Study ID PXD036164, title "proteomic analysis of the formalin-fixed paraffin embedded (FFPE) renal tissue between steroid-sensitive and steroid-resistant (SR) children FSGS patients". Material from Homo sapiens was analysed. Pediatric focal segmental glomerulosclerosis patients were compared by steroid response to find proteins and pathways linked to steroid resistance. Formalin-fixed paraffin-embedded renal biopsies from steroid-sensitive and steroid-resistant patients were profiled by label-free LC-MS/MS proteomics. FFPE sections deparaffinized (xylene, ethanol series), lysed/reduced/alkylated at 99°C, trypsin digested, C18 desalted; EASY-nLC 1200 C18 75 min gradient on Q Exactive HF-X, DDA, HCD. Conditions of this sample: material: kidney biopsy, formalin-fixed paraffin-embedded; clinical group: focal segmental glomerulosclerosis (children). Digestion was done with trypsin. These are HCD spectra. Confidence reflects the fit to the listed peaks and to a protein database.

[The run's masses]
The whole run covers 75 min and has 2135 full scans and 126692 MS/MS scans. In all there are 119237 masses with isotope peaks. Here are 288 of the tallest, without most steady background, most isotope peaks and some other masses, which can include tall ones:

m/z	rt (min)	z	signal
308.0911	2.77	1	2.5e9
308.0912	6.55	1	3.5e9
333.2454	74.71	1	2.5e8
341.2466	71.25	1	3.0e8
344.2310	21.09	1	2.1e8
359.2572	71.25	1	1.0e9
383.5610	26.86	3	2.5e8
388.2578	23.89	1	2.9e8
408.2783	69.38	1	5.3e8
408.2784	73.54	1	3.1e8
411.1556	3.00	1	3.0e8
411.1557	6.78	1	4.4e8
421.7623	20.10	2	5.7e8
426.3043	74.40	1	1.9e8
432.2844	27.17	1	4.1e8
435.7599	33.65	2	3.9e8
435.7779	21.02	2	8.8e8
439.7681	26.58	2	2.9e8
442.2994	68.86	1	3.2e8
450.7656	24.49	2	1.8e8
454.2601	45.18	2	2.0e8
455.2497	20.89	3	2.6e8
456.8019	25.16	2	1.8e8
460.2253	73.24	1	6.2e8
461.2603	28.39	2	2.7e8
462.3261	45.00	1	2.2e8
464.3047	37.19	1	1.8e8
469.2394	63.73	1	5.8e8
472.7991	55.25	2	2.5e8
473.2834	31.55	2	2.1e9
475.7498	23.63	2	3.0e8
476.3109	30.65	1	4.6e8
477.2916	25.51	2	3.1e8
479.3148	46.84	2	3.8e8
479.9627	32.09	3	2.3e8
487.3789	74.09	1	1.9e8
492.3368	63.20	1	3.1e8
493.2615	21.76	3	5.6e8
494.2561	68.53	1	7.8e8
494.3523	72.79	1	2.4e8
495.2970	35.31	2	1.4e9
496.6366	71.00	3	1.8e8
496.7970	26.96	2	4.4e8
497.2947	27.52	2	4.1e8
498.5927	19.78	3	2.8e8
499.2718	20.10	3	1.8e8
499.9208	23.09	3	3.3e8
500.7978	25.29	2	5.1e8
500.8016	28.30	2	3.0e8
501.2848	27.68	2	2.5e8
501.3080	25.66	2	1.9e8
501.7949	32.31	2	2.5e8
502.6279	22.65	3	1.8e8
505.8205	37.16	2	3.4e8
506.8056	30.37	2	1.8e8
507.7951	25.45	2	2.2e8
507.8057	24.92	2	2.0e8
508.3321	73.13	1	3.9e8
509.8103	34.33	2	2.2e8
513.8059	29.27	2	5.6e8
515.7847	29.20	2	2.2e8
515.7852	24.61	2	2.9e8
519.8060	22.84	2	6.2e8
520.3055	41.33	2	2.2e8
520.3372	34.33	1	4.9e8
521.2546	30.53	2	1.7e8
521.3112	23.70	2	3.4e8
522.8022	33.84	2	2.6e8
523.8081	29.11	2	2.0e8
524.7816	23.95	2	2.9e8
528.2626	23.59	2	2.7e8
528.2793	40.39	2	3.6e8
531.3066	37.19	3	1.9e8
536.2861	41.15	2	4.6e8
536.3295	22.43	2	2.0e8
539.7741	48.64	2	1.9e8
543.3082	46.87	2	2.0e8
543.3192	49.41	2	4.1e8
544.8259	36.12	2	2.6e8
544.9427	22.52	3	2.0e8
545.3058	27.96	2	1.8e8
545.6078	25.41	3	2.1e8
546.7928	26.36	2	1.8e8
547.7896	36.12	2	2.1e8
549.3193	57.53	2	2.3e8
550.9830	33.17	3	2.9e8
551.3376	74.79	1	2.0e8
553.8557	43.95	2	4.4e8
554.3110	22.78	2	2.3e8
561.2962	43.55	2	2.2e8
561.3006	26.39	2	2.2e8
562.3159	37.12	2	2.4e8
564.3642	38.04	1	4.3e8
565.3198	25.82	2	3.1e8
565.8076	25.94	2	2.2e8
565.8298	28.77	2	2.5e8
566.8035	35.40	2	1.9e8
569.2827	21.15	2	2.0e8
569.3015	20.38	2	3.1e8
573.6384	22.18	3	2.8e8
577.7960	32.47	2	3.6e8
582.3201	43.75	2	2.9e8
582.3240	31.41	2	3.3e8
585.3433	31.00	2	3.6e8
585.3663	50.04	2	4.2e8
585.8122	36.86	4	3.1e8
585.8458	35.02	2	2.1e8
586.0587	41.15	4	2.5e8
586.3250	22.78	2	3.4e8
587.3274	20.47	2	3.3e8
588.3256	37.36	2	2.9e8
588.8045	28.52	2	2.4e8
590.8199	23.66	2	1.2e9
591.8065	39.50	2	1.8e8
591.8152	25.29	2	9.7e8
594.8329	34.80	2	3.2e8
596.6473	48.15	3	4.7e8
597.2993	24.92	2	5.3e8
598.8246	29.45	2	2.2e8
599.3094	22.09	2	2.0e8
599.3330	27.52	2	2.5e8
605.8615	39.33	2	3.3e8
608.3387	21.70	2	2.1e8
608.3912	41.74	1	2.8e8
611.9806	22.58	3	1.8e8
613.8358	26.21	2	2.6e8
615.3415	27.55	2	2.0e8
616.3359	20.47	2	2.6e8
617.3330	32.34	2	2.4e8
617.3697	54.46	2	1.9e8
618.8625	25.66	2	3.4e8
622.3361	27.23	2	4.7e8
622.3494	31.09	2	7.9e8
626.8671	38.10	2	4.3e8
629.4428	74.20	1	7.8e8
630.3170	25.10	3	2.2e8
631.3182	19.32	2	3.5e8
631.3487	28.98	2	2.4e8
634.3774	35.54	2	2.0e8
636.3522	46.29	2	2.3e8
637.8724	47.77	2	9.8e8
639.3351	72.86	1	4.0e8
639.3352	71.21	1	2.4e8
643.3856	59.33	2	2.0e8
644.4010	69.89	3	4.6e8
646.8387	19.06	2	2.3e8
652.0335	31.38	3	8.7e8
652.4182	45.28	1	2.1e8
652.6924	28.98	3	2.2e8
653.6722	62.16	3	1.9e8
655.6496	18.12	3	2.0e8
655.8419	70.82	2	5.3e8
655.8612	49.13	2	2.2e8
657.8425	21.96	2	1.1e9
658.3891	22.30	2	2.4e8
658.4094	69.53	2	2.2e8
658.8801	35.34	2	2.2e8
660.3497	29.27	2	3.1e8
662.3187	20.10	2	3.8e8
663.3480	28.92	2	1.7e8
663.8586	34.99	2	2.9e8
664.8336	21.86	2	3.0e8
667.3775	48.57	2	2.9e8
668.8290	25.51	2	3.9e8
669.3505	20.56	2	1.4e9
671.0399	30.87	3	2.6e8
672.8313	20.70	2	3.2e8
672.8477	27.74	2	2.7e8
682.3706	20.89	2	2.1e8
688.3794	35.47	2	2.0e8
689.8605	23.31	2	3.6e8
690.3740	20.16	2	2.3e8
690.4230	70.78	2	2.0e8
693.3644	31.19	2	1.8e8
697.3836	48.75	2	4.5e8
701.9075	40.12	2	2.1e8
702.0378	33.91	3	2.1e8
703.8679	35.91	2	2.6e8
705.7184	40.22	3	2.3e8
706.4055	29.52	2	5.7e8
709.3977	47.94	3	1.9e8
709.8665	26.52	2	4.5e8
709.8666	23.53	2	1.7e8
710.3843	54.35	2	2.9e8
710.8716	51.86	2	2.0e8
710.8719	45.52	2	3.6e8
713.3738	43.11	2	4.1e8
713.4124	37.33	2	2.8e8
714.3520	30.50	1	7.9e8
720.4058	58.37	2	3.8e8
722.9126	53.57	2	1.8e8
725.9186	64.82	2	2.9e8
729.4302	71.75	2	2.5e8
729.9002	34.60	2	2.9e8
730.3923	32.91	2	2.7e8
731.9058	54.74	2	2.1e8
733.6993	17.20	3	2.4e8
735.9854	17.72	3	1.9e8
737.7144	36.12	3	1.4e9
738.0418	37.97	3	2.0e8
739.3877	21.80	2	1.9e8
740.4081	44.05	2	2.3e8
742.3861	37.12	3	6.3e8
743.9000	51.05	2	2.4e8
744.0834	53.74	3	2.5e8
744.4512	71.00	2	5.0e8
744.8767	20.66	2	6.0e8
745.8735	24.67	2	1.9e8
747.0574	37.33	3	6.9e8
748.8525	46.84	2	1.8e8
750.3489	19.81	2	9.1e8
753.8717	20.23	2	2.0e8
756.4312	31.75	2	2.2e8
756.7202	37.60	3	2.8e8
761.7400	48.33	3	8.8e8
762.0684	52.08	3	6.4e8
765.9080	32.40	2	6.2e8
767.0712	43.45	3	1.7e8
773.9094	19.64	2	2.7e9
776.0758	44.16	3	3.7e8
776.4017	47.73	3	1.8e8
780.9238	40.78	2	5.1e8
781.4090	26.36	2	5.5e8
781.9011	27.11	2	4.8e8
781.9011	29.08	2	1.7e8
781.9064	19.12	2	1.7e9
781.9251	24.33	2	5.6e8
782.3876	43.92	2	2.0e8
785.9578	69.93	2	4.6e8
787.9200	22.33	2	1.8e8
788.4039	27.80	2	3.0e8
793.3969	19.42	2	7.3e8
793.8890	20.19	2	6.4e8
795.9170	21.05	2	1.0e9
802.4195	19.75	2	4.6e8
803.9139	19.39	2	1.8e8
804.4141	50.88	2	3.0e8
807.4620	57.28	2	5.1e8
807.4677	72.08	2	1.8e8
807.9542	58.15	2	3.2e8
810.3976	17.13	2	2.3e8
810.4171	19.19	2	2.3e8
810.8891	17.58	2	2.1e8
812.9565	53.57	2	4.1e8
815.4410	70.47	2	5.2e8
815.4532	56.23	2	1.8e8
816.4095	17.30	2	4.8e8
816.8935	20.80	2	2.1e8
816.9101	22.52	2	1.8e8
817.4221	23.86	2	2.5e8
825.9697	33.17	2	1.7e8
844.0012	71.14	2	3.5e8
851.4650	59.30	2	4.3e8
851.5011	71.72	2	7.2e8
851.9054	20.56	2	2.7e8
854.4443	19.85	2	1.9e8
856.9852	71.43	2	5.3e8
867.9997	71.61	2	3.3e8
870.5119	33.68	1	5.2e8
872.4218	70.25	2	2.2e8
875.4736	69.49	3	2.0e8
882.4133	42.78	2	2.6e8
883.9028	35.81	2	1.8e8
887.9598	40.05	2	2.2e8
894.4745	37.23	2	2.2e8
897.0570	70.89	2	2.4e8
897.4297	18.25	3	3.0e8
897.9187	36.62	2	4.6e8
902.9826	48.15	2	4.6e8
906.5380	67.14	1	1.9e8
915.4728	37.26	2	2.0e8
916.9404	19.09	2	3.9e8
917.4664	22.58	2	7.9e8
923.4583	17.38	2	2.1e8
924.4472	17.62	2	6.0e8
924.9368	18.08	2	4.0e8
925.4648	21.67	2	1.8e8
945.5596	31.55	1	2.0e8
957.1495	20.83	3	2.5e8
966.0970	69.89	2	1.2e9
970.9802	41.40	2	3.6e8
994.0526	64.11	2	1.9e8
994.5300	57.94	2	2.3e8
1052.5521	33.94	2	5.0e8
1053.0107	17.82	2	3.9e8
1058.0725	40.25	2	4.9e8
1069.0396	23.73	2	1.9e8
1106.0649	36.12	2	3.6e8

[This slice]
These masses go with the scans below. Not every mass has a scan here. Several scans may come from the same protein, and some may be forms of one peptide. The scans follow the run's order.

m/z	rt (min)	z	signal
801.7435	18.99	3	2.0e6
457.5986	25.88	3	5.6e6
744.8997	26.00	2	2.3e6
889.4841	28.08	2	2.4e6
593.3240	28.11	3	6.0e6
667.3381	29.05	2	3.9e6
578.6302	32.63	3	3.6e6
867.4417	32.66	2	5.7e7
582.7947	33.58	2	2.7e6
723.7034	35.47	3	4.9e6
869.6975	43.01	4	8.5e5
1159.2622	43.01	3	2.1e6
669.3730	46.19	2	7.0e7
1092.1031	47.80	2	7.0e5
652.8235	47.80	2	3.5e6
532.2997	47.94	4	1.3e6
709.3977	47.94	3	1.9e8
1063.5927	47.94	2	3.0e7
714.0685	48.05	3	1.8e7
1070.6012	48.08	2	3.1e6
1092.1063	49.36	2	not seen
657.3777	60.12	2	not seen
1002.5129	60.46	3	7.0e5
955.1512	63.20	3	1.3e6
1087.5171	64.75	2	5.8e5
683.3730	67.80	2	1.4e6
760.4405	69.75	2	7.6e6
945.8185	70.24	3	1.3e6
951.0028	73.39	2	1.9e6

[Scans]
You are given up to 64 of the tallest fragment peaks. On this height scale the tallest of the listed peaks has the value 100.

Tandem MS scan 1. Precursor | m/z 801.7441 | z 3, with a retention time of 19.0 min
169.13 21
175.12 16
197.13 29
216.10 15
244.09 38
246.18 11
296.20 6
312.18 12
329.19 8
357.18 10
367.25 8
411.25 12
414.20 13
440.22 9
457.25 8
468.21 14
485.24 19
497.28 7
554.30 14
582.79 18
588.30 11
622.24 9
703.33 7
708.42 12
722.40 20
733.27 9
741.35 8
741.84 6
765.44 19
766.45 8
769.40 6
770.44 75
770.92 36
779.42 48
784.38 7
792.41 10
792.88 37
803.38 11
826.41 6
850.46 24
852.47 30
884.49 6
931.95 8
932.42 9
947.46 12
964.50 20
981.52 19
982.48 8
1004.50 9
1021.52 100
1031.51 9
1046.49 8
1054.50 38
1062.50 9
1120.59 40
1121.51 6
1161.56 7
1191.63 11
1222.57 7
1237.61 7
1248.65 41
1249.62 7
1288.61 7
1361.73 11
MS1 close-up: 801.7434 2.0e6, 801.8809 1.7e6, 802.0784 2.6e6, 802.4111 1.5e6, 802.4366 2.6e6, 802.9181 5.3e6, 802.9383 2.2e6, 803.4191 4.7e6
Likeliest peptide: VPVPEDK(me)YTAQVDAEEKEDVK (unlikely, 20%); alternatively VPVPE(me)DKYTAQVDAEEKEDVK (unlikely, 10%); alternatively VPVPED(me)KYTAQVDAEEKEDVK (unlikely, 5%)
The doubt is over which residue is modified.
Protein: ATP synthase peripheral stalk subunit d, mitochondrial (ATP5PD, O75947), if the peptide is right
Annotated peaks (best match): [(779.42, "b(7)"), (1054.50, "y(18)^2"), (197.13, "b(2)"), (169.13, "a(2)"), (947.46, "y(8)"), (246.18, "y(2)"), (1062.50, "y(9)"), (1161.56, "y(10)"), (296.20, "b(3)")]

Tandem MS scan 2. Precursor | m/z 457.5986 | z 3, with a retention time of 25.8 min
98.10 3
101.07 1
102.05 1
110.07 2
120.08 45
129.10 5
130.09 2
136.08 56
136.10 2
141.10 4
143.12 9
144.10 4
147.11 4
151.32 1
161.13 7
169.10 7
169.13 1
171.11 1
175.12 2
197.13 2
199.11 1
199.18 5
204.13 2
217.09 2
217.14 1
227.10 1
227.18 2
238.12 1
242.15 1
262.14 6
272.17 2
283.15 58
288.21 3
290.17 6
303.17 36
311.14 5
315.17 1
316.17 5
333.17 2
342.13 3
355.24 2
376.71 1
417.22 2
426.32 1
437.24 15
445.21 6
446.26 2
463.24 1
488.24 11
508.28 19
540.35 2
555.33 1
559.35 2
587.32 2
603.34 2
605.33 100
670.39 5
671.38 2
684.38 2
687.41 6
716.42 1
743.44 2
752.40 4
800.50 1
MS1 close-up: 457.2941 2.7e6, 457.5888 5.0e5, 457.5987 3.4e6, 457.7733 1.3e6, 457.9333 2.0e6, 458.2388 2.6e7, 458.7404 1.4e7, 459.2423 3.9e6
Likeliest peptide: no confident match

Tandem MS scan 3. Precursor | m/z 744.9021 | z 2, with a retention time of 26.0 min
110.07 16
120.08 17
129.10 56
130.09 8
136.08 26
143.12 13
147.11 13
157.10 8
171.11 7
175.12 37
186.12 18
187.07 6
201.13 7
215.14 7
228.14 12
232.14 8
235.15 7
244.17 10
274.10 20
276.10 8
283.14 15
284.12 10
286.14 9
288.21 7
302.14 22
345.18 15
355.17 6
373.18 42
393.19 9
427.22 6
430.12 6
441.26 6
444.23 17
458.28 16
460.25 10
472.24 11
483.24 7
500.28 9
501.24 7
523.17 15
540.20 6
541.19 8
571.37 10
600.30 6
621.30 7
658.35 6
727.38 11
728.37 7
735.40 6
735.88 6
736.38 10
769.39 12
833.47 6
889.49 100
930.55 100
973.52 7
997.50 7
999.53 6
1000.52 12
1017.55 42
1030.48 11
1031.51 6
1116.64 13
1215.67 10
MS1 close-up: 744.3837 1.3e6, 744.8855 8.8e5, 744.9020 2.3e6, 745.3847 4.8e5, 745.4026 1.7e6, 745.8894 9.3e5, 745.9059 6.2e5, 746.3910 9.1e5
Likeliest peptide: VSDAVQPNNYLIR (confident, 99%)
Protein: Plakophilin-4 (PKP4, Q99569)
Annotated peaks: [(889.49, "y(7)"), (373.18, "b(4)"), (1017.55, "y(8)"), (175.12, "y(1)"), (136.08, "imm(Y)"), (302.14, "b(3)"), (274.10, "internal-SDA"), (345.18, "a(4)"), (1116.64, "y(9)"), (1000.52, "y(8)-17"), (472.24, "b(5)"), (736.38, "prec-17^2"), (284.12, "b(3)-18"), (286.14, "internal-DAV"), (288.21, "y(2)"), (735.88, "prec-18^2"), (600.30, "b(6)")]

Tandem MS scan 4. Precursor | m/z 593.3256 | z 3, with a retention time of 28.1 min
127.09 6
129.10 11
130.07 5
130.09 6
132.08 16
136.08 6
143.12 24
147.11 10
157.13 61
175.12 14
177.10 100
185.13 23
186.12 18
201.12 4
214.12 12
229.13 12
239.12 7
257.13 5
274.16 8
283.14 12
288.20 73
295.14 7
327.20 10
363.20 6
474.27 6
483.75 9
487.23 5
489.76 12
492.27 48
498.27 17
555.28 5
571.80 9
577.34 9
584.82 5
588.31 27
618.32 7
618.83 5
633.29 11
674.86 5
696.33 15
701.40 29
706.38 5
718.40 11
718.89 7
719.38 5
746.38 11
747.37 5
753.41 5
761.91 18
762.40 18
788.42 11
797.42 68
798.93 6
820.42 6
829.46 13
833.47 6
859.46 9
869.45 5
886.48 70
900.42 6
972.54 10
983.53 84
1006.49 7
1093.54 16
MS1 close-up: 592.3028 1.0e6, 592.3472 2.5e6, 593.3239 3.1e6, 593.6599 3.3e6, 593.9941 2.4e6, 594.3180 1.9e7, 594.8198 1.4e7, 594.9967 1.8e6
Likeliest peptide: AIASSLK(me)SWNETLTSR (probable, 90%)
Protein: ATP synthase peripheral stalk subunit d, mitochondrial (ATP5PD, O75947)
Annotated peaks: [(797.42, "y(14)^2"), (157.13, "a(2)"), (185.13, "b(2)"), (761.91, "y(13)^2"), (1093.54, "y(9)"), (175.12, "y(1)"), (718.40, "y(12)^2"), (788.42, "y(14)-18^2"), (577.34, "y(5)"), (618.32, "y(10)^2"), (1006.49, "y(8)"), (820.42, "y(7)"), (363.20, "y(3)"), (706.38, "y(6)"), (674.86, "y(11)^2")]

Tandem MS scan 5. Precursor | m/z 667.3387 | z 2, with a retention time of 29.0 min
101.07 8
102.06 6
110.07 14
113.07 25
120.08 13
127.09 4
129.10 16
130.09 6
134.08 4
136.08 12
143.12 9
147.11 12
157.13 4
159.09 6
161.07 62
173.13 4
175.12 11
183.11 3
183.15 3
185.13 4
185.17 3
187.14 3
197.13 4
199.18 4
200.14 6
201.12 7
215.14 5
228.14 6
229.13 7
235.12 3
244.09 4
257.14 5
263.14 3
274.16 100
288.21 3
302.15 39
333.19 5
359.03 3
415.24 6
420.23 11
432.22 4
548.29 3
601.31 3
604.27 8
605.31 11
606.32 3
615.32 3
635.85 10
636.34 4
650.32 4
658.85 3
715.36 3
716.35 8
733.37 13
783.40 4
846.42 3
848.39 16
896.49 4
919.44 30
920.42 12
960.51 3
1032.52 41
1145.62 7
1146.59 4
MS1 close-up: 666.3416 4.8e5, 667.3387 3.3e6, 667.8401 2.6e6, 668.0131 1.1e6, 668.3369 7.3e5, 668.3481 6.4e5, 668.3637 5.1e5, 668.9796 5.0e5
Likeliest peptide: (cam)-MLLADQGQSWK (likely, 65%)
Protein: Glutathione S-transferase P (GSTP1, P09211), if the peptide is right
Annotated peaks: [(274.16, "a(2)"), (161.07, "a(1)"), (1032.52, "y(9)"), (302.15, "b(2)"), (919.44, "y(8)"), (848.39, "y(7)"), (129.10, "y(1)-18"), (733.37, "y(6)"), (147.11, "y(1)"), (420.23, "y(3)"), (605.31, "y(5)"), (716.35, "y(6)-17"), (101.07, "imm(Q)"), (1145.62, "y(10)"), (415.24, "b(3)"), (159.09, "imm(W)"), (130.09, "y(1)-17"), (333.19, "y(2)"), (244.09, "internal-DQ"), (157.13, "internal-LA-28"), (185.13, "internal-LA"), (715.36, "y(6)-18"), (548.29, "y(4)"), (601.31, "b(5)")]

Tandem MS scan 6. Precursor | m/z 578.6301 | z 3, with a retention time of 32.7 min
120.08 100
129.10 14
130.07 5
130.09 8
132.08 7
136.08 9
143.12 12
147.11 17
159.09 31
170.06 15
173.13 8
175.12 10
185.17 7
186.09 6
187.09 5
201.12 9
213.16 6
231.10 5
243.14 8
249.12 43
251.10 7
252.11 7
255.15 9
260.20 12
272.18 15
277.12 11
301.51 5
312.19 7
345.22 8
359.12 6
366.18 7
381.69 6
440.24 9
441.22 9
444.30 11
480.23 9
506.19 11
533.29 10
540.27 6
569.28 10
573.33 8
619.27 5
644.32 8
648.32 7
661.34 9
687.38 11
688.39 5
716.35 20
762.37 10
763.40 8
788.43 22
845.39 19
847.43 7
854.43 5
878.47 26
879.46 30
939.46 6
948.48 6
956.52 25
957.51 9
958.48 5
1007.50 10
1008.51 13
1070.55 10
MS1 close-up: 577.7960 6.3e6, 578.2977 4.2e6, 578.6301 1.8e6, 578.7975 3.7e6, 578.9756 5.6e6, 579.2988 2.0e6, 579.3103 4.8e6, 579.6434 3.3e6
Likeliest peptide: EEVVTVETWQEGSLK (probable, 90%)
Protein: Glutathione S-transferase P (GSTP1, P09211)
Annotated peaks: [(159.09, "imm(W)"), (147.11, "y(1)"), (129.10, "y(1)-18"), (260.20, "y(2)"), (533.29, "y(5)"), (130.09, "y(1)-17"), (644.32, "y(6)-17"), (847.43, "y(7)"), (540.27, "b(5)-18"), (948.48, "y(8)")]

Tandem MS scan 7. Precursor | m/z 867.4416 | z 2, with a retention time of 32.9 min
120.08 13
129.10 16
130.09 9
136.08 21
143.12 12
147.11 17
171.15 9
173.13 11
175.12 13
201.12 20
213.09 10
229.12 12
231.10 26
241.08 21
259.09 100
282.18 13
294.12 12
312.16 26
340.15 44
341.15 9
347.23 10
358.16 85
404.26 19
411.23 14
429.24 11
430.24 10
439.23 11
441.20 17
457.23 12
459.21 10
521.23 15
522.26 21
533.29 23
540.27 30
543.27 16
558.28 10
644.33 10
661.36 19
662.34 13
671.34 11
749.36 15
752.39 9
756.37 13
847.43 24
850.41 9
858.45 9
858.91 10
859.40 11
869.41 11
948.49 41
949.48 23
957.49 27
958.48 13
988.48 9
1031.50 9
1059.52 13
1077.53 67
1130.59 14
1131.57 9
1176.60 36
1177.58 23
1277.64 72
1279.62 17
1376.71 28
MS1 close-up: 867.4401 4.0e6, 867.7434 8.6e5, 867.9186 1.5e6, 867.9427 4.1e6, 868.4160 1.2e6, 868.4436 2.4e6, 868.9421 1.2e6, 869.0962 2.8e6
Same neutral mass as scan 6, at another charge and at about the same time. The peaks in common include that scan's y(1), y(5), y(7) and y(8).
Likeliest peptide: EEVVTVETWQEGSLK (confident, 99%)
Protein: Glutathione S-transferase P (GSTP1, P09211)
Annotated peaks: [(259.09, "b(2)"), (358.16, "b(3)"), (1277.64, "y(11)"), (1077.53, "y(9)"), (340.15, "b(3)-18"), (948.49, "y(8)"), (1176.60, "y(10)"), (540.27, "b(5)-18"), (1376.71, "y(12)"), (231.10, "a(2)"), (847.43, "y(7)"), (533.29, "y(5)"), (241.08, "b(2)-18"), (201.12, "internal-VT"), (404.26, "y(4)"), (661.36, "y(6)"), (147.11, "y(1)"), (129.10, "y(1)-18"), (1059.52, "y(9)-18"), (457.23, "b(4)"), (229.12, "internal-EV"), (173.13, "internal-VT-28"), (439.23, "b(4)-18"), (558.28, "b(5)"), (347.23, "y(3)"), (644.33, "y(6)-17"), (130.09, "y(1)-17")]

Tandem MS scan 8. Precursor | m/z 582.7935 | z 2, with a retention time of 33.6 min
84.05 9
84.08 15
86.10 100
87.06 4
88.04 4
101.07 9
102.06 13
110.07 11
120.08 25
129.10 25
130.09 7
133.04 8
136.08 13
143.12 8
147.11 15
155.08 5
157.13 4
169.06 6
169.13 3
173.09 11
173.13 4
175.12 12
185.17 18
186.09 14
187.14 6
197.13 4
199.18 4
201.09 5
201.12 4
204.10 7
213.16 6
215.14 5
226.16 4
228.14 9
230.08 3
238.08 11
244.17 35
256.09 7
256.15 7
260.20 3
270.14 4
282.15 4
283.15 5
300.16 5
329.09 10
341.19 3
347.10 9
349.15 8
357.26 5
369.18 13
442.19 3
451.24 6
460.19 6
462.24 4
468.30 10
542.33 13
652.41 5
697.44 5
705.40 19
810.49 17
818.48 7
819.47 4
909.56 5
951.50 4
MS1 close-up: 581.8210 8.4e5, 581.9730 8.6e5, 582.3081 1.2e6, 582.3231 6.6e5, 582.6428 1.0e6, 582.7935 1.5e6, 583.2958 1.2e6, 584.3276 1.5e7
Likeliest peptide: (fo)-ASC(cam)LYGQLPK (probable, 85%)
Protein: Glutathione S-transferase P (GSTP1, P09211)
Annotated peaks: [(86.10, "imm(L/I)"), (244.17, "y(2)"), (129.10, "y(1)-18"), (705.40, "y(6)"), (147.11, "y(1)"), (84.08, "imm(K-17)"), (136.08, "imm(Y)"), (542.33, "y(5)"), (329.09, "b(3)-18"), (84.05, "imm(Q-17)"), (101.07, "imm(Q)"), (347.10, "b(3)"), (349.15, "internal-YGQ"), (133.04, "imm(C(cam))"), (130.09, "y(1)-17"), (818.48, "y(7)"), (169.06, "b(2)-18"), (460.19, "b(4)"), (462.24, "internal-LYGQ")]

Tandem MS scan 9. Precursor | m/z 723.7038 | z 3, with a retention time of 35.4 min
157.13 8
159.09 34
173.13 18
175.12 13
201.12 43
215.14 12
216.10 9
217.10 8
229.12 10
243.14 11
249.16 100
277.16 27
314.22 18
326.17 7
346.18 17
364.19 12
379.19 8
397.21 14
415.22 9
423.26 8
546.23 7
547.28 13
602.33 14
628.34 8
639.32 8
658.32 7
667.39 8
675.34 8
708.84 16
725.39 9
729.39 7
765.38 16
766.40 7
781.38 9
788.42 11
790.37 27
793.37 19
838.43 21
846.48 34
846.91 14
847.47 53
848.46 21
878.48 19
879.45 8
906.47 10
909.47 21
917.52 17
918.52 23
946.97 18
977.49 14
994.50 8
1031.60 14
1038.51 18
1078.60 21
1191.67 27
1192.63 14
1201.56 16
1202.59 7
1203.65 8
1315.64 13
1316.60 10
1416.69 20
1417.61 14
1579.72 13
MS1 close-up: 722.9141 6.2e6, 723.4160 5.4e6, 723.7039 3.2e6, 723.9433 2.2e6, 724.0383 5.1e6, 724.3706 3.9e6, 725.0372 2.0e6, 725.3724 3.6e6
Likeliest peptide: no reliable match

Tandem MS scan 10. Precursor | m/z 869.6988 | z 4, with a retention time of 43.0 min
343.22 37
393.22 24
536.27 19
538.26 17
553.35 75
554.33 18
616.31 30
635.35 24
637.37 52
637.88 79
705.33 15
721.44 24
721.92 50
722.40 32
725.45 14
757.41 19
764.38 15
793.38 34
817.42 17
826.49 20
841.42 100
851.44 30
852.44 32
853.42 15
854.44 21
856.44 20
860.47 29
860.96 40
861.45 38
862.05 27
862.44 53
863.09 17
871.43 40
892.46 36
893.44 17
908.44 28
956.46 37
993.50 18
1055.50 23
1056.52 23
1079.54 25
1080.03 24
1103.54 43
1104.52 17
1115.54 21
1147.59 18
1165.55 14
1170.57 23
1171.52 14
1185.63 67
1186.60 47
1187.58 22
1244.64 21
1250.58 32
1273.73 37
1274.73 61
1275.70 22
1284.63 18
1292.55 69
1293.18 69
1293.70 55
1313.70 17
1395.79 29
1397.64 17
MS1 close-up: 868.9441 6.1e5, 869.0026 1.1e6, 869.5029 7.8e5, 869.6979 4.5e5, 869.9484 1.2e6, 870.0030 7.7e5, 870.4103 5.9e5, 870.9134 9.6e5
Likeliest peptide: EQPAAGPAAVPGGGSATAVRPPVPAVDFGNAQEAYR (probable, 90%)
Protein: Proline dehydrogenase 1, mitochondrial (PRODH, O43272)
Annotated peaks: [(1103.54, "b(13)"), (892.46, "b(10)"), (793.38, "b(9)"), (908.44, "y(8)"), (1079.54, "y(20)^2"), (1055.50, "y(9)"), (993.50, "y(18)^2"), (817.42, "y(15)^2"), (538.26, "y(4)"), (705.33, "b(8)-17")]
Likely co-fragmented peptide: VGGEFFFDPQPADASR [z=2] - y(6) 616.31, y(8) 841.42, y(11) 1250.58, y(12) 1397.64

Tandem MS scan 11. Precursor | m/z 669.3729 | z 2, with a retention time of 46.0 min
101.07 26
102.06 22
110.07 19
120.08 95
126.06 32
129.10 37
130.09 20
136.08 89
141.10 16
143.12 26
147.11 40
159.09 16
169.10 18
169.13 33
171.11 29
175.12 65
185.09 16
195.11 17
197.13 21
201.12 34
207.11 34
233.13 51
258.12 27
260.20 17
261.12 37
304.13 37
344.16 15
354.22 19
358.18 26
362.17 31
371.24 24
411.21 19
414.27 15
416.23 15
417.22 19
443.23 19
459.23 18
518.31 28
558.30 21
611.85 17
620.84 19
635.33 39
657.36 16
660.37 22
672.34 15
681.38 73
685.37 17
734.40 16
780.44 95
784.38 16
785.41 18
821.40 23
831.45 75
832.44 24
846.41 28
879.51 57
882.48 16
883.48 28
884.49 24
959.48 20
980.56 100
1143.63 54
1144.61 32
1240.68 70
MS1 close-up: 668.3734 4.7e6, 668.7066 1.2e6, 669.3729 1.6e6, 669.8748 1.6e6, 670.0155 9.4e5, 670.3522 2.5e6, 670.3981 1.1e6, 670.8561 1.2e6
Likeliest peptide: PPYTVVYFPVR (confident, 99%)
Protein: Glutathione S-transferase P (GSTP1, P09211)
Annotated peaks: [(980.56, "y(8)"), (120.08, "imm(F)"), (780.44, "y(6)"), (136.08, "imm(Y)"), (681.38, "y(5)"), (1240.68, "y(10)"), (175.12, "y(1)"), (879.51, "y(7)"), (1143.63, "y(9)"), (201.12, "internal-TV"), (169.13, "internal-PV-28"), (362.17, "internal-PYT"), (518.31, "y(4)"), (358.18, "b(3)"), (371.24, "y(3)"), (660.37, "prec-18^2"), (197.13, "internal-PV"), (558.30, "b(5)"), (620.84, "y(10)^2"), (459.23, "b(4)"), (611.85, "y(10)-18^2"), (195.11, "b(2)"), (657.36, "b(6)"), (344.16, "internal-PYT-18")]

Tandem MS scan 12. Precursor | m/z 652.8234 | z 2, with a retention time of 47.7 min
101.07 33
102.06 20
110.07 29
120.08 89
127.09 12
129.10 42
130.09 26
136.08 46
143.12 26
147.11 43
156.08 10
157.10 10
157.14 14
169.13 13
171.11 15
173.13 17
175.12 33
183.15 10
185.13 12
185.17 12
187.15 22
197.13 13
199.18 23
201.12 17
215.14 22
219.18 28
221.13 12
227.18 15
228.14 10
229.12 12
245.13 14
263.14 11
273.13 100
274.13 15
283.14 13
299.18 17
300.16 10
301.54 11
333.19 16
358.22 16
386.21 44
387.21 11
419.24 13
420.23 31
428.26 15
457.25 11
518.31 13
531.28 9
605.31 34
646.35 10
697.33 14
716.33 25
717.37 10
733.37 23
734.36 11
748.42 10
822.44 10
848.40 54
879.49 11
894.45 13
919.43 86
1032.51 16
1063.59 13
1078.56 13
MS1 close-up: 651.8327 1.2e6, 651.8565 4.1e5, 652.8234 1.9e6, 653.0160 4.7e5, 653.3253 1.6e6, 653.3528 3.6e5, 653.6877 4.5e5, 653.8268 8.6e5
Likeliest peptide: (fo)-MLLADQGQSWK (probable, 85%)
Protein: Glutathione S-transferase P (GSTP1, P09211)
Annotated peaks: [(273.13, "b(2)"), (919.43, "y(8)"), (848.40, "y(7)"), (386.21, "b(3)"), (147.11, "y(1)"), (129.10, "y(1)-18"), (605.31, "y(5)"), (101.07, "imm(Q)"), (420.23, "y(3)"), (130.09, "y(1)-17"), (716.33, "y(6)-17"), (733.37, "y(6)"), (1032.51, "y(9)"), (358.22, "a(3)"), (333.19, "y(2)"), (245.13, "a(2)"), (457.25, "b(4)")]

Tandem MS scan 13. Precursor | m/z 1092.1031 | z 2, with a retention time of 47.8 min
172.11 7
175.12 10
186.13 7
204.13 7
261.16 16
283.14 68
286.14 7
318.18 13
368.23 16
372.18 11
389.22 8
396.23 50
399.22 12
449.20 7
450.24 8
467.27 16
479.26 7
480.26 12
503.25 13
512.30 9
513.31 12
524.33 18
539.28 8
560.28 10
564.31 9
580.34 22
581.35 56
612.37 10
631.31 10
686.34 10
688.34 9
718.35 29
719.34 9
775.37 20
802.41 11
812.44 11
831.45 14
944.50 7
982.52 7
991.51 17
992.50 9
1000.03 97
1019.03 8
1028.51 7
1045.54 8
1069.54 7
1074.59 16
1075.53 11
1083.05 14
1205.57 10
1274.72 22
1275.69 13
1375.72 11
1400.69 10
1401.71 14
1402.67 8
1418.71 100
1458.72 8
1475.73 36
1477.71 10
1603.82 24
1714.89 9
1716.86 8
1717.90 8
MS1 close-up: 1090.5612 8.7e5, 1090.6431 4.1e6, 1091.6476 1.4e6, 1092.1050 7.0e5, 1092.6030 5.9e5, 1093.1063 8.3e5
Likeliest peptide: ALPGQLKPFE(cam)TLLSQNQGGK (possible, 45%); alternatively ALPGQLK(cam)PFETLLSQNQGGK (unlikely, 25%)
The doubt is over which residue is modified.
Protein: Glutathione S-transferase P (GSTP1, P09211), if the peptide is right
Annotated peaks (best match): [(1000.03, "y(18)^2"), (1475.73, "y(13)"), (718.35, "y(7)"), (1603.82, "y(14)"), (580.34, "b(6)"), (991.51, "y(18)-17^2"), (467.27, "b(5)"), (261.16, "y(3)"), (503.25, "y(5)"), (372.18, "y(4)-17"), (802.41, "y(14)^2"), (631.31, "y(6)"), (1019.03, "b(19)^2"), (1458.72, "y(13)-17"), (1045.54, "y(10)"), (389.22, "y(4)"), (450.24, "b(5)-17"), (1028.51, "y(10)-17"), (944.50, "y(9)"), (204.13, "y(2)")]

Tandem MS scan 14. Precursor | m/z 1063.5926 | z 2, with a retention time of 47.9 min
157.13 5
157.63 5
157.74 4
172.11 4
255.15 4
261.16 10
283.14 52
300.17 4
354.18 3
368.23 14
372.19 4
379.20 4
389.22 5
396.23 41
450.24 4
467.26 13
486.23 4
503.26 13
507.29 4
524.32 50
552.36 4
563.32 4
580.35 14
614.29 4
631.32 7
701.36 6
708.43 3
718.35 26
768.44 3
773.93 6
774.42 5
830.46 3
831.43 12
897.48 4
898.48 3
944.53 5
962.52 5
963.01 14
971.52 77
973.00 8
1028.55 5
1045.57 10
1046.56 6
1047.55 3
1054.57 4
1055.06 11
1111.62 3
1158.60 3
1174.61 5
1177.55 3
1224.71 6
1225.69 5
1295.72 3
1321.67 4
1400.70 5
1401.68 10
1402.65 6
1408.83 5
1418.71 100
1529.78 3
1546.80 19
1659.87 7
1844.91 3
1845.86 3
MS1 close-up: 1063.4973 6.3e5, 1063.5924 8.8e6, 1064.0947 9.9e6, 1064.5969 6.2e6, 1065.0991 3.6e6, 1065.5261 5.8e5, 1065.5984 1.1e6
Likeliest peptide: ALPGQLKPFETLLSQNQGGK (confident, 99%)
Protein: Glutathione S-transferase P (GSTP1, P09211)
Annotated peaks: [(1418.71, "y(13)"), (971.52, "y(18)^2"), (283.14, "internal-PGQ"), (524.32, "internal-PGQLK"), (396.23, "internal-LPGQ"), (718.35, "y(7)"), (1546.80, "y(14)"), (580.35, "b(6)"), (963.01, "y(18)-17^2"), (503.26, "y(5)"), (467.26, "b(5)"), (831.43, "y(8)"), (1055.06, "prec-17^2"), (1401.68, "y(13)-17"), (1045.57, "y(10)"), (261.16, "y(3)"), (1659.87, "y(15)"), (631.32, "y(6)"), (773.93, "y(14)^2"), (701.36, "y(13)-17^2"), (944.53, "y(9)"), (389.22, "y(4)"), (157.13, "a(2)"), (962.52, "y(18)-18^2"), (1174.61, "y(11)"), (1408.83, "b(13)"), (1400.70, "y(13)-18"), (1028.55, "y(10)-17"), (563.32, "b(6)-17"), (1054.57, "prec-18^2"), (372.19, "y(4)-17"), (614.29, "y(6)-17"), (1321.67, "y(12)"), (450.24, "b(5)-17"), (486.23, "y(5)-17"), (1295.72, "b(12)"), (708.43, "b(7)"), (830.46, "y(15)^2"), (1529.78, "y(14)-17")]

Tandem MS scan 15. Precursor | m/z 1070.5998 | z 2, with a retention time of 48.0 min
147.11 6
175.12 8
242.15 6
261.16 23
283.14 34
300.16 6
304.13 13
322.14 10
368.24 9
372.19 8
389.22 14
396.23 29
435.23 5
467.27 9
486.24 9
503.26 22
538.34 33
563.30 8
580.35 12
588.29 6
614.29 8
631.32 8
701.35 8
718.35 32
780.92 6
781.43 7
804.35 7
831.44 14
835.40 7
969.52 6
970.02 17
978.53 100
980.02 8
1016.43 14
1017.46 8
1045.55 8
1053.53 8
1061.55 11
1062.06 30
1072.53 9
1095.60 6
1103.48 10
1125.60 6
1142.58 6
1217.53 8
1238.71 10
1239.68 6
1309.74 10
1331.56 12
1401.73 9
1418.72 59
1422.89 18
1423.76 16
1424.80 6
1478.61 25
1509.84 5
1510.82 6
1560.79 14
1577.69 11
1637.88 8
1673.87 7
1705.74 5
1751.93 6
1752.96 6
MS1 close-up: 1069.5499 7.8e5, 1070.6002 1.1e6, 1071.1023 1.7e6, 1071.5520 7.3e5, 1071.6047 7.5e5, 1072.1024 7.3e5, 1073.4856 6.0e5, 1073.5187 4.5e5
Relative to scan 14, this peptide measures about 14.01 Da heavier. Shared peaks include that scan's y(3), y(4), y(5), y(6), y(7), y(8), y(10) and y(13). Moved by the same mass, divided by the ion's charge: scan 14's b(12) to 1309.74, y(14)^2 to 780.92, y(18)^2 to 978.53.
Likeliest peptide: ALPGQLK(me)PFETLLSQNQGGK (probable, 90%)
Protein: Glutathione S-transferase P (GSTP1, P09211)
Annotated peaks: [(978.53, "y(18)^2"), (1418.72, "y(13)"), (283.14, "internal-PGQ"), (538.34, "internal-PGQLK(me)"), (718.35, "y(7)"), (1062.06, "prec-17^2"), (396.23, "internal-LPGQ"), (261.16, "y(3)"), (503.26, "y(5)"), (970.02, "y(18)-17^2"), (831.44, "y(8)"), (389.22, "y(4)"), (580.35, "b(6)"), (1309.74, "b(12)"), (467.27, "b(5)"), (486.24, "y(5)-17"), (1401.73, "y(13)-17"), (1045.55, "y(10)"), (372.19, "y(4)-17"), (631.32, "y(6)"), (614.29, "y(6)-17"), (701.35, "y(13)-17^2"), (781.43, "y(14)^2 iso1"), (969.52, "y(18)-18^2"), (242.15, "internal-QL"), (780.92, "y(14)^2"), (147.11, "y(1)"), (1509.84, "b(14)")]

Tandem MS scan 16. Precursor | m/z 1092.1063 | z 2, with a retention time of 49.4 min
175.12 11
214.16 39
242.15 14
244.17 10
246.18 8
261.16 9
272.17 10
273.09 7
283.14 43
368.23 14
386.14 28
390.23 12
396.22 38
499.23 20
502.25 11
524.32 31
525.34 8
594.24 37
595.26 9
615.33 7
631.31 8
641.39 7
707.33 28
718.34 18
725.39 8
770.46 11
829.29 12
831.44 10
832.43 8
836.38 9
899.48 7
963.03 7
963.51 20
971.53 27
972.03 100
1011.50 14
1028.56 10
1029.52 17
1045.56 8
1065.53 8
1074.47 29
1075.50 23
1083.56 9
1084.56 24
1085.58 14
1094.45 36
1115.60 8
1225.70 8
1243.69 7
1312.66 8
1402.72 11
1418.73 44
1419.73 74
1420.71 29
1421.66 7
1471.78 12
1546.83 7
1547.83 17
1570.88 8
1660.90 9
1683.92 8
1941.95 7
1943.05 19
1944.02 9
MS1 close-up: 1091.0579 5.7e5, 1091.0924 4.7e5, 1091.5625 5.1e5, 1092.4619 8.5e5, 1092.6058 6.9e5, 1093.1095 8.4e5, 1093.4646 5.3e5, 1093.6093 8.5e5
Likeliest peptide: (cam)-ALPGQLKPFETLLSQNQGGK (possible, 40%)
Protein: Glutathione S-transferase P (GSTP1, P09211), if the peptide is right
Annotated peaks: [(1419.73, "y(13) iso1"), (1418.73, "y(13)"), (283.14, "internal-PGQ"), (214.16, "a(2)"), (396.22, "b(4)"), (524.32, "internal-PGQLK"), (971.53, "y(18)^2"), (718.34, "y(7)"), (242.15, "b(2)"), (368.23, "a(4)"), (831.44, "y(8)"), (261.16, "y(3)"), (1045.56, "y(10)"), (631.31, "y(6)"), (963.03, "y(18)-17^2"), (1546.83, "y(14)")]

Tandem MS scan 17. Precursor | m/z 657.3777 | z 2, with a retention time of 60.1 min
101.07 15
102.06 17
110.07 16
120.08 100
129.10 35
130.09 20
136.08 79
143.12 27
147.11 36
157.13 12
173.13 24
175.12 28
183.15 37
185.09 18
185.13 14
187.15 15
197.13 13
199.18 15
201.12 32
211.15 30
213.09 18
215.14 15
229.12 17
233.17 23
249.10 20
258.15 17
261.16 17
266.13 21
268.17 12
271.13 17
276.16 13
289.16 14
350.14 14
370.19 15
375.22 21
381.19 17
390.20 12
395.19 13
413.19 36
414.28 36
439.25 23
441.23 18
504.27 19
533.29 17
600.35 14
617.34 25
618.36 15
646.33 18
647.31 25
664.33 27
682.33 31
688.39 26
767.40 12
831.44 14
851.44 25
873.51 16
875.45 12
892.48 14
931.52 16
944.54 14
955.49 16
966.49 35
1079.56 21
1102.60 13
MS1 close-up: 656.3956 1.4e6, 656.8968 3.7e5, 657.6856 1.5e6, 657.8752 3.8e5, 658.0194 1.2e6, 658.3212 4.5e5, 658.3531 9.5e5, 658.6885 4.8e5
Likeliest peptide: (fo)-LEVAVLQESVAK (unlikely, 35%)
Protein: Proline dehydrogenase 1, mitochondrial (PRODH, O43272), if the peptide is right
Annotated peaks: [(147.11, "y(1)"), (129.10, "y(1)-18"), (201.12, "y(2)-17"), (1079.56, "b(10)-17"), (130.09, "y(1)-17"), (441.23, "b(4)"), (102.06, "imm(E)"), (533.29, "y(5)"), (271.13, "b(2)"), (873.51, "y(8)"), (101.07, "imm(Q)"), (370.19, "b(3)"), (944.54, "y(9)"), (892.48, "b(8)-18")]

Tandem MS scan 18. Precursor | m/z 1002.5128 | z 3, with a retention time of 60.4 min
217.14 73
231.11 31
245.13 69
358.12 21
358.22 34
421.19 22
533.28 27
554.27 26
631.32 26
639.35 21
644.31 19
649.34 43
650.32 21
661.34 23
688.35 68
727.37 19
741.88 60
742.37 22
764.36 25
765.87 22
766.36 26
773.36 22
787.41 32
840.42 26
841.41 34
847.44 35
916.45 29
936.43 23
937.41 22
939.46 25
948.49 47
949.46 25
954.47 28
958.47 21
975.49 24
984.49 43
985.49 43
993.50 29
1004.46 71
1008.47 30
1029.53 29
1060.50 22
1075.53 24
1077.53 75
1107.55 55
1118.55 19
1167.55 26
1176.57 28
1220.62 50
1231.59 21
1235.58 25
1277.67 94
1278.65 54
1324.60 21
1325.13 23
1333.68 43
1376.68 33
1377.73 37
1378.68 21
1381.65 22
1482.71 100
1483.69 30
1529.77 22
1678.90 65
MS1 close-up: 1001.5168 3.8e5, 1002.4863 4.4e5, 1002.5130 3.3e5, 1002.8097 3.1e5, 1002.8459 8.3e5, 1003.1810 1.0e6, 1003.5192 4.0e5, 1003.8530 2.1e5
Likeliest peptide: no peptide assigned

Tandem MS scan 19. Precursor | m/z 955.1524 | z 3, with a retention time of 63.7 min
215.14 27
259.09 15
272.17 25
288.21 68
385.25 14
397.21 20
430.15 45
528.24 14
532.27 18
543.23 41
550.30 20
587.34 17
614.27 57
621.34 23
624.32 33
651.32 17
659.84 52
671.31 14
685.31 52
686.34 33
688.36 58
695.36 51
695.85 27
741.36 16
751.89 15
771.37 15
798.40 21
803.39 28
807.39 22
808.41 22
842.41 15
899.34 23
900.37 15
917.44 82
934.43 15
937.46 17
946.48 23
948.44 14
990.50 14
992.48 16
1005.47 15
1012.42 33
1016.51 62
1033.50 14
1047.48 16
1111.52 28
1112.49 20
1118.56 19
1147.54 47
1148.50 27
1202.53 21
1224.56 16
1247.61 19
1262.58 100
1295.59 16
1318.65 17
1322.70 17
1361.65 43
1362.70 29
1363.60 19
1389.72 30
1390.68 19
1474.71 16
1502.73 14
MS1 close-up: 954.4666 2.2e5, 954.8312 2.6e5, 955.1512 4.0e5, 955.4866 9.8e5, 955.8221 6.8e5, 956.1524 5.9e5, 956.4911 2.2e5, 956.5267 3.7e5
Likeliest peptide: TLGLYGK(me)DQQEAALVDMVNDGVEDLR (possible, 50%); alternatively TLGLYGKDQQE(me)AALVDMVNDGVEDLR (unlikely, 15%); alternatively TLGLYGKD(me)QQEAALVDMVNDGVEDLR (unlikely, 15%)
The doubt is over which residue is modified.
Protein: Glutathione S-transferase P (GSTP1, P09211)
Annotated peaks (best match): [(1262.58, "y(11)"), (917.44, "y(8)"), (288.21, "y(2)"), (1016.51, "y(9)"), (688.36, "y(6)"), (659.84, "b(12)^2"), (695.36, "b(13)^2"), (1147.54, "y(10)"), (1361.65, "y(12)"), (624.32, "b(11)^2"), (686.34, "b(13)-18^2"), (1389.72, "b(13)"), (803.39, "y(7)"), (215.14, "b(2)"), (1247.61, "b(11)"), (532.27, "y(4)"), (937.46, "y(17)^2"), (651.32, "b(12)-17^2"), (1318.65, "b(12)"), (992.48, "y(18)-18^2"), (1474.71, "y(13)"), (751.89, "b(14)^2"), (385.25, "b(4)")]

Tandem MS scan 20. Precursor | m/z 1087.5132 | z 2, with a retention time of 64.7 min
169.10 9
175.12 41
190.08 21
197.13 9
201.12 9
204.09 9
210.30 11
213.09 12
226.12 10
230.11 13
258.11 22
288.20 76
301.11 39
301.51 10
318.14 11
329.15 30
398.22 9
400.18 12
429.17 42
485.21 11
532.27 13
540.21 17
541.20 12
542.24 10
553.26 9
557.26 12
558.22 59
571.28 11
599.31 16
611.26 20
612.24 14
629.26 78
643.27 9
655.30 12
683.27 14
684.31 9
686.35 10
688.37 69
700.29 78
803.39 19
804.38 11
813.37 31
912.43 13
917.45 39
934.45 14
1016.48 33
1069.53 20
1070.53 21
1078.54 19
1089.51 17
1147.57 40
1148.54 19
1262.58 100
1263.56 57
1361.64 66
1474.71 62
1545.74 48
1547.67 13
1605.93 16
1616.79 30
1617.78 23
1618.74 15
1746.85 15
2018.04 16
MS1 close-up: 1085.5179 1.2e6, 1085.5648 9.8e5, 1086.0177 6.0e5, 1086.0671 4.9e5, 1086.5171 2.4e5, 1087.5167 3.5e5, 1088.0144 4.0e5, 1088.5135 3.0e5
Likeliest peptide: (cam)-DQQEAALVDMVNDGVEDLR (likely, 70%)
Protein: Glutathione S-transferase P (GSTP1, P09211), if the peptide is right
Annotated peaks: [(1262.58, "y(11)"), (700.29, "b(6)"), (629.26, "b(5)"), (288.20, "y(2)"), (688.37, "y(6)"), (1361.64, "y(12)"), (1474.71, "y(13)"), (558.22, "b(4)"), (1545.74, "y(14)"), (429.17, "b(3)"), (175.12, "y(1)"), (917.45, "y(8)"), (301.11, "b(2)"), (1016.48, "y(9)"), (813.37, "b(7)"), (329.15, "internal-QEA"), (1616.79, "y(15)"), (258.11, "internal-QE"), (803.39, "y(7)"), (540.21, "b(4)-18"), (683.27, "b(6)-17"), (912.43, "b(8)"), (532.27, "y(4)"), (230.11, "internal-QE-28"), (400.18, "internal-QEAA")]

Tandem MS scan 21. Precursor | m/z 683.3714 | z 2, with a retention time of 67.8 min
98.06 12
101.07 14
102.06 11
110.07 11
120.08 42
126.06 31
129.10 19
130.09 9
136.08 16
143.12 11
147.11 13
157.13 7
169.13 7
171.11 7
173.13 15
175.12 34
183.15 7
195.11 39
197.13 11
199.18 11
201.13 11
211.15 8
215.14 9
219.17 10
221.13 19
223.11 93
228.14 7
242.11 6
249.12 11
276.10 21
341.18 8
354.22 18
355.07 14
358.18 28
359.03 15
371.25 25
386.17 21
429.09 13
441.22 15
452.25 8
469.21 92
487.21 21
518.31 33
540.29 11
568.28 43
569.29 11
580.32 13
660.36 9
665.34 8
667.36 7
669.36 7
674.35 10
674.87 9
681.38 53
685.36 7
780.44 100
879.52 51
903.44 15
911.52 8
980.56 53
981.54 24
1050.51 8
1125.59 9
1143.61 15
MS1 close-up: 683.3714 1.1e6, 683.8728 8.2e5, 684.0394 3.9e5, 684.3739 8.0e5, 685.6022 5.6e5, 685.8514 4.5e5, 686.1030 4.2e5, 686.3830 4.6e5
Against scan 11, this peptide measures about 28.00 Da heavier. The peaks in common include that scan's y(1), y(3), y(4), y(5), y(6), y(7), y(8) and y(9). Shifted by that mass: that scan's b(2) to 223.11, b(3) to 386.17, b(6) to 685.36.
Likeliest peptide: (fo)-PPYTVVYFPVR (probable, 85%)
Protein: Glutathione S-transferase P (GSTP1, P09211)
Annotated peaks: [(780.44, "y(6)"), (223.11, "b(2)"), (469.21, "b(4)-18"), (681.38, "y(5)"), (980.56, "y(8)"), (879.52, "y(7)"), (568.28, "b(5)-18"), (120.08, "imm(F)"), (195.11, "a(2)"), (175.12, "y(1)"), (518.31, "y(4)"), (126.06, "b(1)"), (358.18, "a(3)"), (371.25, "y(3)"), (487.21, "b(4)"), (386.17, "b(3)"), (354.22, "y(3)-17"), (136.08, "imm(Y)"), (173.13, "internal-TV-28"), (1143.61, "y(9)"), (98.06, "a(1)"), (201.13, "internal-TV"), (197.13, "internal-PV"), (674.35, "prec-18^2"), (1125.59, "y(9)-18"), (341.18, "y(5)^2"), (169.13, "internal-PV-28"), (685.36, "b(6)")]

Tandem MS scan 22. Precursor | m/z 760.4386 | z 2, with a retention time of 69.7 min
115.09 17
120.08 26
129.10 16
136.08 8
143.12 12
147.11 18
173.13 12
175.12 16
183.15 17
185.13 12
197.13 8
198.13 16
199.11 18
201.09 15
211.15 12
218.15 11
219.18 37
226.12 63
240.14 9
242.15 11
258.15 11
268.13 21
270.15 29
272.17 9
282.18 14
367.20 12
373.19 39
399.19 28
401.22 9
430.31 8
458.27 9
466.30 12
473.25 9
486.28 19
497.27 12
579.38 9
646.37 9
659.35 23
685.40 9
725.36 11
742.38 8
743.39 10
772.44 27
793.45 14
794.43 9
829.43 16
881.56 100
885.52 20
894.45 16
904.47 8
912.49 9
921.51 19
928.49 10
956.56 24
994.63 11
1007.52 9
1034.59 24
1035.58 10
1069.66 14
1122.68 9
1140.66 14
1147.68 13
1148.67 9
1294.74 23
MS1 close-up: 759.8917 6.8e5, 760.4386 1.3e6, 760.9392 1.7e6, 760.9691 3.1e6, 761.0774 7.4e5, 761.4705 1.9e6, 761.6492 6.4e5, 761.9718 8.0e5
Likeliest peptide: PQFLLQFSEVLAK (confident, 99%)
Protein: Proline dehydrogenase 1, mitochondrial (PRODH, O43272)
Annotated peaks: [(226.12, "b(2)"), (373.19, "b(3)"), (120.08, "imm(F)"), (1034.59, "y(9)"), (1294.74, "y(11)"), (486.28, "b(4)"), (921.51, "y(8)"), (147.11, "y(1)"), (198.13, "a(2)"), (129.10, "y(1)-18"), (793.45, "y(7)"), (1147.68, "y(10)"), (218.15, "y(2)"), (430.31, "y(4)"), (904.47, "y(8)-17")]

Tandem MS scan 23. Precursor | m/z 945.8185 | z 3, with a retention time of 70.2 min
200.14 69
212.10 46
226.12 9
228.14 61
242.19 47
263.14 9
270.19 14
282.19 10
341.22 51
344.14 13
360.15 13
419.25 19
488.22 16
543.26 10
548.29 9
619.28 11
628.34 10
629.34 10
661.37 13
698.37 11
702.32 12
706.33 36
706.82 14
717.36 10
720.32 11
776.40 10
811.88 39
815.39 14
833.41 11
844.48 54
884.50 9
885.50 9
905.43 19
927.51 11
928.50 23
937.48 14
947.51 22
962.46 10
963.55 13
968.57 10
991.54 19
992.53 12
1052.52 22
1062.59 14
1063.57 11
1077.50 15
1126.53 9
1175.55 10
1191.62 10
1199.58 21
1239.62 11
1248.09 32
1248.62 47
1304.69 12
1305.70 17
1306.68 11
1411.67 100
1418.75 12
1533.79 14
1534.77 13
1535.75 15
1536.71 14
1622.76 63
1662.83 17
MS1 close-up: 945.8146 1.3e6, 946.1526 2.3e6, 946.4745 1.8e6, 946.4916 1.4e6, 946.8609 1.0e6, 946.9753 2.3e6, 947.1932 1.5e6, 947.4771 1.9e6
Likeliest peptide: NLIPFDQMTIEDLNEAFPETK(me)LDK (unlikely, 20%); alternatively NLIPFDQMTIEDLNEAFPE(me)TKLDK (unlikely, 10%); alternatively NLIPFDQMTIEDLNEAFPETKLD(me)K (unlikely, 5%)
The doubt is over which residue is modified.
Protein: ATP synthase peripheral stalk subunit d, mitochondrial (ATP5PD, O75947), if the peptide is right
Annotated peaks (best match): [(200.14, "a(2)"), (228.14, "b(2)"), (844.48, "y(7)"), (341.22, "b(3)"), (1248.09, "y(21)^2"), (1199.58, "y(20)^2"), (991.54, "y(8)"), (1662.83, "y(14)"), (488.22, "internal-PFDQ"), (1533.79, "y(13)"), (1062.59, "y(9)"), (360.15, "internal-PFD"), (1418.75, "y(12)"), (698.37, "internal-PETK(me)LD"), (1191.62, "y(10)")]

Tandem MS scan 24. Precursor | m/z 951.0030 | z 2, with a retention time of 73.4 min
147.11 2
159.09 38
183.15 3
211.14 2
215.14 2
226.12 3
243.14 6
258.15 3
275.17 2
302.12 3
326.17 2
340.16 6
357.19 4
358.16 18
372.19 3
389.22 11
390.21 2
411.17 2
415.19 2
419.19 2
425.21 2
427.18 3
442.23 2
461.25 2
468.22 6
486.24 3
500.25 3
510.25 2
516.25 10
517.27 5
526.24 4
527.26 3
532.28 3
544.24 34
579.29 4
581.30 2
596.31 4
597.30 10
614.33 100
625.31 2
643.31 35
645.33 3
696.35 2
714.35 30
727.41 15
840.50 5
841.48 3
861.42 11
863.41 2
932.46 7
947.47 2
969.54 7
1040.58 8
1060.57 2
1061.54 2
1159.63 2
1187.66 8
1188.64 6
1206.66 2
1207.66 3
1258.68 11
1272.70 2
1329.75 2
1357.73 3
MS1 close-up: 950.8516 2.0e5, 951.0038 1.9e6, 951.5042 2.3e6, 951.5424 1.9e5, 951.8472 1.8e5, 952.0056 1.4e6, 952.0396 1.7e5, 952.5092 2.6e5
Likeliest peptide: (fo)-TIDWVAFAEIIPQNQK (probable, 90%)
Protein: ATP synthase peripheral stalk subunit d, mitochondrial (ATP5PD, O75947)
Annotated peaks: [(614.33, "y(5)"), (159.09, "imm(W)"), (643.31, "b(5)"), (544.24, "b(4)"), (714.35, "b(6)"), (358.16, "b(3)"), (727.41, "y(6)"), (389.22, "y(3)"), (861.42, "b(7)"), (1258.68, "y(11)"), (516.25, "a(4)"), (597.30, "y(5)-17"), (1040.58, "y(9)"), (1187.66, "y(10)"), (932.46, "b(8)"), (969.54, "y(8)"), (340.16, "internal-PQN"), (468.22, "internal-PQNQ"), (840.50, "y(7)"), (500.25, "y(4)-17"), (372.19, "y(3)-17"), (226.12, "internal-PQ"), (302.12, "internal-DW"), (183.15, "internal-IP-28"), (275.17, "y(2)"), (211.14, "internal-IP"), (215.14, "a(2)"), (147.11, "y(1)"), (419.19, "internal-AFAE")]

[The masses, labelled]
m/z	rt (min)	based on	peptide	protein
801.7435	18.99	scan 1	VPVPEDK(me)YTAQVDAEEKEDVK (only a guess)	ATP5PD, if the peptide is right
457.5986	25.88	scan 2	unknown	-
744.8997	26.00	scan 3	VSDAVQPNNYLIR	PKP4
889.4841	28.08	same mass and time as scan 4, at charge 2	AIASSLK(me)SWNETLTSR	ATP5PD
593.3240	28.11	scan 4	AIASSLK(me)SWNETLTSR	ATP5PD
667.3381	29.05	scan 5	(cam)-MLLADQGQSWK (uncertain)	GSTP1, if the peptide is right
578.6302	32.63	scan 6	EEVVTVETWQEGSLK	GSTP1
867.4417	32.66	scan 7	EEVVTVETWQEGSLK	GSTP1
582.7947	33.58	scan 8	(fo)-ASC(cam)LYGQLPK	GSTP1
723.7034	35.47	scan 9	unknown	-
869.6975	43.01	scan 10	EQPAAGPAAVPGGGSATAVRPPVPAVDFGNAQEAYR	PRODH
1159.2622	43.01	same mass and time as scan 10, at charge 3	EQPAAGPAAVPGGGSATAVRPPVPAVDFGNAQEAYR	PRODH
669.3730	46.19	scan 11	PPYTVVYFPVR	GSTP1
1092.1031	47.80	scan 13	ALPGQLKPFE(cam)TLLSQNQGGK (only a guess)	GSTP1, if the peptide is right
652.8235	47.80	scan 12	(fo)-MLLADQGQSWK	GSTP1
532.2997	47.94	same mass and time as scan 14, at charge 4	ALPGQLKPFETLLSQNQGGK	GSTP1
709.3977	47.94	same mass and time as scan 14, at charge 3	ALPGQLKPFETLLSQNQGGK	GSTP1
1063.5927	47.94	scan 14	ALPGQLKPFETLLSQNQGGK	GSTP1
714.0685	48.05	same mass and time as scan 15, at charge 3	ALPGQLK(me)PFETLLSQNQGGK	GSTP1
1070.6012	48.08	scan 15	ALPGQLK(me)PFETLLSQNQGGK	GSTP1
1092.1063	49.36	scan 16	(cam)-ALPGQLKPFETLLSQNQGGK (only a guess)	GSTP1, if the peptide is right
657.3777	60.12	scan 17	(fo)-LEVAVLQESVAK (only a guess)	PRODH, if the peptide is right
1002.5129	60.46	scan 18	unknown	-
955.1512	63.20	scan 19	TLGLYGK(me)DQQEAALVDMVNDGVEDLR (site uncertain)	GSTP1
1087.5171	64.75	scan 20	(cam)-DQQEAALVDMVNDGVEDLR (uncertain)	GSTP1, if the peptide is right
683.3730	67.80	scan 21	(fo)-PPYTVVYFPVR	GSTP1
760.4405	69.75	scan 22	PQFLLQFSEVLAK	PRODH
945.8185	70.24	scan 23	NLIPFDQMTIEDLNEAFPETK(me)LDK (only a guess)	ATP5PD, if the peptide is right
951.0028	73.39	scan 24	(fo)-TIDWVAFAEIIPQNQK	ATP5PD

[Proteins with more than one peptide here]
- Scans 4 and 24: 2 peptides of ATP synthase peripheral stalk subunit d, mitochondrial (ATP5PD, O75947). These scans cover residues 10-41 of its 161 residues. Scans 1 and 23 may belong here too.
- Scans 6, 7, 8, 11, 12, 14, 15, 19 and 21: 6 peptides of Glutathione S-transferase P (GSTP1, P09211). These scans cover residues 2-12, 20-55, 76-101 and 122-141 of its 210 residues. Scans 5, 13, 16 and 20 may belong here too.
- Scans 10 and 22: 2 peptides of Proline dehydrogenase 1, mitochondrial (PRODH, O43272). These scans cover residues 28-63 and 241-253 of its 600 residues. Scan 17 may belong here too.